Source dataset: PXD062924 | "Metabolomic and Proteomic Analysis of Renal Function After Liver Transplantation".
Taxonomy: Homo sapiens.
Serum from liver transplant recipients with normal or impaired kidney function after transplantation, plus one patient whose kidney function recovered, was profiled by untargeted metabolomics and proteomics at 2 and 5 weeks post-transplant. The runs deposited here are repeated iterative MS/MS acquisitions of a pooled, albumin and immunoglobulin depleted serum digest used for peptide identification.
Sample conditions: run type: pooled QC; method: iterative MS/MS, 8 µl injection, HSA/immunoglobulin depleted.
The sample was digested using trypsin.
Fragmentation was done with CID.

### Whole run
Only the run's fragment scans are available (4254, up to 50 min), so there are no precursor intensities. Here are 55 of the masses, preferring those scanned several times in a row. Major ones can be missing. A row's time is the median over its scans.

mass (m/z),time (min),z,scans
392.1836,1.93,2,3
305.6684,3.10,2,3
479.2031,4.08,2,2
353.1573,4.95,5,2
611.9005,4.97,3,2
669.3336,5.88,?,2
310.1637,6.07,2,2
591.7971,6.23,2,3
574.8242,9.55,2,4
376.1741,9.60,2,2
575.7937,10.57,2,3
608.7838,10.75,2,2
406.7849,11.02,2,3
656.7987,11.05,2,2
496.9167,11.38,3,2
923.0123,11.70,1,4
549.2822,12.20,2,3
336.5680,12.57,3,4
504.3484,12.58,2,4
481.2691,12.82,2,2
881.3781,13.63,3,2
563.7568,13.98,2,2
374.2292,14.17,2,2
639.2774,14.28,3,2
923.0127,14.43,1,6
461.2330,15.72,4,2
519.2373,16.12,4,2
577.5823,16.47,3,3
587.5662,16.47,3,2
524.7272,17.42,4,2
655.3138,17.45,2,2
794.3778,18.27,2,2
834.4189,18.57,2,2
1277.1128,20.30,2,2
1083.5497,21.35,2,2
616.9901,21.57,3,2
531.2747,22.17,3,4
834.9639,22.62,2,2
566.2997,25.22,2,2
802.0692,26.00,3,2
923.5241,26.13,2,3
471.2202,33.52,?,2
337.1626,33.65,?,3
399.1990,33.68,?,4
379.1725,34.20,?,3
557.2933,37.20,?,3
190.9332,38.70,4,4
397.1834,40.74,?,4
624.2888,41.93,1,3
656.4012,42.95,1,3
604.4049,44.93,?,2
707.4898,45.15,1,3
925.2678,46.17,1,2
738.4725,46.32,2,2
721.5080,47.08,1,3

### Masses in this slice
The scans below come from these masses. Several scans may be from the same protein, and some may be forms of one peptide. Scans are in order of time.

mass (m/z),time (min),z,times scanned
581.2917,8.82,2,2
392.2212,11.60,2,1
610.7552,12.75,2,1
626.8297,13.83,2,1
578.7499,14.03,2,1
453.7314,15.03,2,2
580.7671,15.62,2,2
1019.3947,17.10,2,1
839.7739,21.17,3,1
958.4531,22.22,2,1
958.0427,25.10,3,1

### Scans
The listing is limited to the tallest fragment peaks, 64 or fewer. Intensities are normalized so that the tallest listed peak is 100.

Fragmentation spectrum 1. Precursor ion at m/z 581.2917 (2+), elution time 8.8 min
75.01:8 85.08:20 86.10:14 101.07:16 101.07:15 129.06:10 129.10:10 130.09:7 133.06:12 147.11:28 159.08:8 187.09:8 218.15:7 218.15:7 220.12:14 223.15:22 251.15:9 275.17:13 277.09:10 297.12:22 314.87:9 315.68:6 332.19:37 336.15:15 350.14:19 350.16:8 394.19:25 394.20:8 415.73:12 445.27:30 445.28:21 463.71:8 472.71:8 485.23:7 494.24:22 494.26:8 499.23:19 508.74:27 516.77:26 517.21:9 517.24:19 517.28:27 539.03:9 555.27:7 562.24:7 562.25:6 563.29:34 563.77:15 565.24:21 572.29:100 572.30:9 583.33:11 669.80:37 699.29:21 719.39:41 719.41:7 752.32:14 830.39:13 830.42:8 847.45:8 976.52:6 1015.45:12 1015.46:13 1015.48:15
Top hit: EGQQHHLGGAK
Reliability: near certain, 99%
Alternative assignments: none in contention
Source protein: Fibrinogen gamma chain (FGG, P02679)
Interpreted peaks:
parent-H2O^2: 572.29
y7: 719.39
y4: 332.19
y5: 445.27
y1: 147.11
y10^2: 516.77
b3-H2O: 297.12
b6-H2O: 699.29
b10-H2O^2: 499.23
Q immonium: 101.07
y10-NH3: 1015.48
L/I immonium: 86.10
b7: 830.39
b10: 1015.46
y3: 275.17
internal GA: 129.06
y1-H2O: 129.10
y8-NH3: 830.42
b9^2: 472.71
y8: 847.45
b6-H2O^2: 350.16
a2: 159.08
b9-H2O^2: 463.71
b5-H2O: 562.24
y1-NH3: 130.09
y2: 218.15

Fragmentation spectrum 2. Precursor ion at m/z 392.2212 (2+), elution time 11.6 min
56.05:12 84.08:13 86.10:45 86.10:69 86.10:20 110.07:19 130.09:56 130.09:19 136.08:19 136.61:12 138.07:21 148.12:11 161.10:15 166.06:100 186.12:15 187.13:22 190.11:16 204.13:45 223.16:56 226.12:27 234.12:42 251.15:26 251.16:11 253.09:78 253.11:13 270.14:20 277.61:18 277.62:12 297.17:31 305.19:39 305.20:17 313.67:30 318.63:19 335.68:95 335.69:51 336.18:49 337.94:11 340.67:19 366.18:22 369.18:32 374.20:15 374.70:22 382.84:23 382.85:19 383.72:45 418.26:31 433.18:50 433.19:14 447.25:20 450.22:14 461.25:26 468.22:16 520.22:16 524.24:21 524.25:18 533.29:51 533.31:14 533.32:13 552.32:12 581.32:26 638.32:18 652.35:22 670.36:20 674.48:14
Top hit: IHDITGK
Reliability: very likely, 95%
Alternative assignments: none in contention
Source protein: Fibrinogen gamma chain (FGG, P02679)
Interpreted peaks:
y6^2: 335.68
y1-NH3: 130.09
a2: 223.16
y5: 533.29
L/I immonium: 86.10
y2: 204.13
y3: 305.19
y4: 418.26
b4-H2O: 461.25
b2: 251.15
b3: 366.18
y6-H2O: 652.35
y6: 670.36
H immonium: 110.07
y2-H2O: 186.12
K-NH3 immonium: 84.08

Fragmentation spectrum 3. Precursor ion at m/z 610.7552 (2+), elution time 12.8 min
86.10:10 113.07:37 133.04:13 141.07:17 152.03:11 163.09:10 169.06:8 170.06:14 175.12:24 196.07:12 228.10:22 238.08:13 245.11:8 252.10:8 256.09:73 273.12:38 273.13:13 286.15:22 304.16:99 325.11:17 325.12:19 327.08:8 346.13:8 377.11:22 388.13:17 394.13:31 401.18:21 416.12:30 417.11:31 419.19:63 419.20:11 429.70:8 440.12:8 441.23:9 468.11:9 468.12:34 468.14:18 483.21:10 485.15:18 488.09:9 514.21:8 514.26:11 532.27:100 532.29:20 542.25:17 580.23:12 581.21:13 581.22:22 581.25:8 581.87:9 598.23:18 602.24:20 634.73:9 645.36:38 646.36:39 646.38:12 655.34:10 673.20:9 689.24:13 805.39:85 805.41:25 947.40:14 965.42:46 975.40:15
Top hit: (+26.02)-DNC(+57.02)C(+57.02)ILDER
Reliability: very likely, 90%
Alternative assignments: none in contention
Source protein: Fibrinogen gamma chain (FGG, P02679)
Interpreted peaks:
y4: 532.27
y2: 304.16
y6: 805.39
b2: 256.09
y3: 419.19
y7: 965.42
y5: 645.36
b3: 416.12
y1: 175.12
y2-H2O: 286.15
a2: 228.10
y3-H2O: 401.18
parent-NH3^2: 602.24
a3: 388.13
y7-H2O: 947.40
b5: 689.24
b2-H2O: 238.08
C(cam) immonium: 133.04
y4-H2O: 514.26
y7^2: 483.21
L/I immonium: 86.10

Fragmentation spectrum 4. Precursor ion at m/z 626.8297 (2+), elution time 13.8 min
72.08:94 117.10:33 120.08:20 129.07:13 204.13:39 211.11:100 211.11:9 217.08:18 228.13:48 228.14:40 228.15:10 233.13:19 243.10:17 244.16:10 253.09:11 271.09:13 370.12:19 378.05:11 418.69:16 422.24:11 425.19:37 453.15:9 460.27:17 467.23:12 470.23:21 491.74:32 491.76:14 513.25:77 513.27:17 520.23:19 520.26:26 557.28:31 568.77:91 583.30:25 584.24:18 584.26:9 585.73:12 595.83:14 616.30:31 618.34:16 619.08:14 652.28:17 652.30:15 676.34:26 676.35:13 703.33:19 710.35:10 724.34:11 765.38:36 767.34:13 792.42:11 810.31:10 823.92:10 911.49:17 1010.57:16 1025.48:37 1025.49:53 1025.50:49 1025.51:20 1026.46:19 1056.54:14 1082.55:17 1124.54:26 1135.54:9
Top hit: unassigned

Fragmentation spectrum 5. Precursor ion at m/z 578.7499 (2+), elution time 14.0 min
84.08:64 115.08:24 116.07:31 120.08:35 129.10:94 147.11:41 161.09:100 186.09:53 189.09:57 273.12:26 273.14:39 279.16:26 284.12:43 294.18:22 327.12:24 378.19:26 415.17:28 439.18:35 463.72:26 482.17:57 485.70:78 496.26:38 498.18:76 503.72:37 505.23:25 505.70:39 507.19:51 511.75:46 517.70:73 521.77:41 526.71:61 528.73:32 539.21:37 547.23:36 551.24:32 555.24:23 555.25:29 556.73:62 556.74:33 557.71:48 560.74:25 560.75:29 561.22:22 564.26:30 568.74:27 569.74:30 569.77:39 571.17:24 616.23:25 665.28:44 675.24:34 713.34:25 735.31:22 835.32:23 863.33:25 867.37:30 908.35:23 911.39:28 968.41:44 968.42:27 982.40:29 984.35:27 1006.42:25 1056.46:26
Top hit: TSTADYAMFK and a sodium ion in place of a proton (+21.982 Da), position not fixed by the fragments
Reliability: very likely, 90%
Alternative assignments: none in contention
Source protein: Fibrinogen gamma chain (FGG, P02679)
Interpreted peaks:
a2: 161.09
y1-H2O: 129.10
b5: 498.18
K-NH3 immonium: 84.08
b2: 189.09
y1: 147.11
y4: 496.26
F immonium: 120.08
parent-H2O^2: 569.74
y7: 867.37
y8: 968.42
b8: 863.33
a8: 835.32
y2: 294.18

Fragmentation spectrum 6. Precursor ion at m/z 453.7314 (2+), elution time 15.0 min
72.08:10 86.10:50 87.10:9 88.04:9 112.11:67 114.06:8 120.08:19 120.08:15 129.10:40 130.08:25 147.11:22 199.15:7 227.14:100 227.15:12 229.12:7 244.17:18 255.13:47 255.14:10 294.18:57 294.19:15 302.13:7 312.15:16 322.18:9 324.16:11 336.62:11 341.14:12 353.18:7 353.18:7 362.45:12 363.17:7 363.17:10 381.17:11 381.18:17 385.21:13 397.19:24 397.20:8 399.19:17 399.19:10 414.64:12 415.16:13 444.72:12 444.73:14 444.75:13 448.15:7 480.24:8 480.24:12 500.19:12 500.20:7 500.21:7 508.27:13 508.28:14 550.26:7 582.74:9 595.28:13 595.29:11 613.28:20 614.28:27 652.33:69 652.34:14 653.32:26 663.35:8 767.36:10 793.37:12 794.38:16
Top hit: (+26.02)-LDGSVDFK
Reliability: very likely, 85%
Alternative assignments: none in contention
Source protein: Fibrinogen gamma chain (FGG, P02679)
Interpreted peaks:
a2: 227.14
y6: 652.33
a1: 112.11
y2: 294.18
L/I immonium: 86.10
b2: 255.13
y1-H2O: 129.10
y1-NH3: 130.08
y1: 147.11
b6: 613.28
F immonium: 120.08
b4: 399.19
b3: 312.15
y4: 508.28
parent-H2O^2: 444.73
b6-H2O: 595.28
b5-H2O: 480.24
b4-H2O: 381.17
V immonium: 72.08
y7: 767.36
D immonium: 88.04

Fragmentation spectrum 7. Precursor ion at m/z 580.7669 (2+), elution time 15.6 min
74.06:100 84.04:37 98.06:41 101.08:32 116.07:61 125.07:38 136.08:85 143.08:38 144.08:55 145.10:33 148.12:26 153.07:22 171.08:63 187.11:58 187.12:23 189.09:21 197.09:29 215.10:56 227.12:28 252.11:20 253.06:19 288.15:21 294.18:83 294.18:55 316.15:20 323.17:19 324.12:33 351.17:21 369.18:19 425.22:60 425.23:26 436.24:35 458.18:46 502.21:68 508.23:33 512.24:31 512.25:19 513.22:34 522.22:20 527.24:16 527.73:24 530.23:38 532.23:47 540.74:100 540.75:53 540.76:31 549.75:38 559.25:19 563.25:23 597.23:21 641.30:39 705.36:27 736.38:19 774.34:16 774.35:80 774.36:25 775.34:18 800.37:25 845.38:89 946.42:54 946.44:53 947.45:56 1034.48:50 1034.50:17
Top hit: (+26.02)-TSTADYAMFK
Reliability: very likely, 85%
Alternative assignments: none in contention
Source protein: Fibrinogen gamma chain (FGG, P02679)
Interpreted peaks:
T immonium: 74.06
y7: 845.38
Y immonium: 136.08
y2: 294.18
y6: 774.35
b5: 502.21
y3: 425.22
a2: 187.11
b2: 215.10
y8+i: 947.45
y8: 946.44
y9-H2O^2: 508.23
b2-H2O: 197.09
a3: 288.15
b3: 316.15
b4-H2O: 369.18

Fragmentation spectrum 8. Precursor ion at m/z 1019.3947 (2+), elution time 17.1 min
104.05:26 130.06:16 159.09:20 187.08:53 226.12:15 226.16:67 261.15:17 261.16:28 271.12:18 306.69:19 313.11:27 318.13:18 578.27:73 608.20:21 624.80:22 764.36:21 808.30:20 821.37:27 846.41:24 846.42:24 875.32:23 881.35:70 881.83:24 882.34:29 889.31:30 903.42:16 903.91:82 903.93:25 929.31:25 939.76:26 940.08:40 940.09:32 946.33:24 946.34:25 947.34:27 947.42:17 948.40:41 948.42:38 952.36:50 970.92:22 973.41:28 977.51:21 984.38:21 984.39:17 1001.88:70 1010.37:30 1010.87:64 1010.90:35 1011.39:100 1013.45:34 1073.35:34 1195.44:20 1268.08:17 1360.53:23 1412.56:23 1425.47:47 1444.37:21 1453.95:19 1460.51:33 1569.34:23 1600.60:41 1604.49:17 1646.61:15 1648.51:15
Top hit: FEGNC(+57.02)AEQDGSGWWMNK and a sodium ion in place of a proton (+21.982 Da), position not fixed by the fragments
Reliability: very likely, 90%
Alternative assignments: none in contention
Source protein: Fibrinogen gamma chain (FGG, P02679)
Interpreted peaks:
y4: 578.27
y15^2: 881.35
parent-NH3^2: 1010.87
y8-NH3: 948.40
b9: 1073.35
b13: 1460.51
y2: 261.16
y6: 821.37
M immonium: 104.05
y12-H2O: 1412.56
y5: 764.36
b5: 608.20
b7: 808.30
y8-H2O: 947.42
b14: 1646.61

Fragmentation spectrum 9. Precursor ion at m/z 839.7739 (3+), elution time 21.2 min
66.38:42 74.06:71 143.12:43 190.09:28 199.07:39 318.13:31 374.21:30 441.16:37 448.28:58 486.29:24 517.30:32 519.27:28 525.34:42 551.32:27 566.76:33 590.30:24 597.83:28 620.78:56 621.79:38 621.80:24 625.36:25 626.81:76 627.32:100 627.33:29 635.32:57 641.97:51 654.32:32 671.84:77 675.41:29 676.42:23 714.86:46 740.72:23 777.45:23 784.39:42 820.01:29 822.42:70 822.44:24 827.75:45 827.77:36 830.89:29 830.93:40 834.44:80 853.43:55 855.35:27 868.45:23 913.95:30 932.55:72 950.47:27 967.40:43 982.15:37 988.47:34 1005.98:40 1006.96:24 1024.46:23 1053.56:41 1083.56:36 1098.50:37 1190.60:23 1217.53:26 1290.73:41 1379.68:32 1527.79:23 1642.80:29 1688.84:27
Top hit: AVLQLNEEGVDTAGSTGVTLNLTSK
Reliability: likely, 65%
Alternative assignments: none in contention
Source protein: Corticosteroid-binding globulin (SERPINA6, P08185), if the peptide is right
Interpreted peaks:
y9: 932.55
y1^2: 74.06
y4: 448.28
a2: 143.12
b5: 525.34
b10: 1053.56
y20-NH3^2: 988.47
b14-H2O: 1379.68
y10^2: 517.30
y6: 675.41
b17: 1642.80

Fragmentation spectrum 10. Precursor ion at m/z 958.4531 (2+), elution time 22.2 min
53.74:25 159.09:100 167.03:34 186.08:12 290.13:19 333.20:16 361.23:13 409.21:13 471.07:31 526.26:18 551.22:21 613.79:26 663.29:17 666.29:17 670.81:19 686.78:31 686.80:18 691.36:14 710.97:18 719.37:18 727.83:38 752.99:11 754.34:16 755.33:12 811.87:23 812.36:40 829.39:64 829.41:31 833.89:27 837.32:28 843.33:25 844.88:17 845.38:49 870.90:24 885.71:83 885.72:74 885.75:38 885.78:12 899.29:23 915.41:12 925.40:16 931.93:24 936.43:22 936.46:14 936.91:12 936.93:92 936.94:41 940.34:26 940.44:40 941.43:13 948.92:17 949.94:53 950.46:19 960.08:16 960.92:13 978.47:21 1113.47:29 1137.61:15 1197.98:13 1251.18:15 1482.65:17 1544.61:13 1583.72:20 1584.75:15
Top hit: none found

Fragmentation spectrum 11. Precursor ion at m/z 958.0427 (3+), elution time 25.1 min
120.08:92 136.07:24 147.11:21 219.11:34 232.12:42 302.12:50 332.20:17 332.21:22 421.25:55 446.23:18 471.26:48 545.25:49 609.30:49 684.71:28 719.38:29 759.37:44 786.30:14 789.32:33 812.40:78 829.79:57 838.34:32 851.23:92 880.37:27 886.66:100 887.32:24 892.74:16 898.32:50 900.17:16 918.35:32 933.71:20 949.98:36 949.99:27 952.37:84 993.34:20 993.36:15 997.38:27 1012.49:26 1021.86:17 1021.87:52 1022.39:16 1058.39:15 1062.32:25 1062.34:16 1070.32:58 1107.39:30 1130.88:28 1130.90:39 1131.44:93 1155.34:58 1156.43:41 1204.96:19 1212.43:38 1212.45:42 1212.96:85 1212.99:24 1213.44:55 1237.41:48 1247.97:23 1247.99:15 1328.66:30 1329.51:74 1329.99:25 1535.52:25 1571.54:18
Top hit: LTYAYFAGGDAGDAFDGFDFGDDPSDK + a calcium ion in place of two protons (+37.947 Da) (site open)
Reliability: toss-up, 40%
Alternative assignments: none in contention
Source protein: Fibrinogen gamma chain (FGG, P02679), if the peptide is right
Interpreted peaks:
F immonium: 120.08
y23^2+i: 1212.96
parent-NH3^3: 952.37
b7-H2O: 812.40
y25^2: 1329.51
y20^2: 1021.87
y17-H2O^2: 898.32
y11: 1237.41
b6: 759.37
y23^2: 1212.45
y22^2: 1130.90
y8: 880.37
Y immonium: 136.07
y24^2: 1247.97
y1: 147.11
y4: 446.23
y19^2: 993.36

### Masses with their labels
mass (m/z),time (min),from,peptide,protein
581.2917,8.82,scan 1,EGQQHHLGGAK,FGG
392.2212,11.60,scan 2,IHDITGK,FGG
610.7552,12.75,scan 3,(+26.02)-DNC(+57.02)C(+57.02)ILDER,FGG
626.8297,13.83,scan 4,unknown,-
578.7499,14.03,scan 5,TSTADYAMFK with a sodium ion in place of a proton (+21.982 Da) (unlocalised),FGG
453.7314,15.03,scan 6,(+26.02)-LDGSVDFK,FGG
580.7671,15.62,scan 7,(+26.02)-TSTADYAMFK,FGG
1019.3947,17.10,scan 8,"FEGNC(+57.02)AEQDGSGWWMNK, carrying a sodium ion in place of a proton (+21.982 Da) at an undetermined site",FGG
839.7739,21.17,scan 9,AVLQLNEEGVDTAGSTGVTLNLTSK (uncertain),"SERPINA6, if the peptide is right"
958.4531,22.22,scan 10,unknown,-
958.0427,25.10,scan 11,"LTYAYFAGGDAGDAFDGFDFGDDPSDK, carrying a calcium ion in place of two protons (+37.947 Da) at an undetermined site (only a guess)","FGG, if the peptide is right"

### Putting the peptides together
- Scans 1, 2, 3, 5, 6, 7 and 8: 6 peptides of Fibrinogen gamma chain (FGG, P02679). These scans cover residues 32-40, 171-177, 224-231, 283-292, 348-364 and 422-432 of its 453 residues. Scan 11 may belong here too.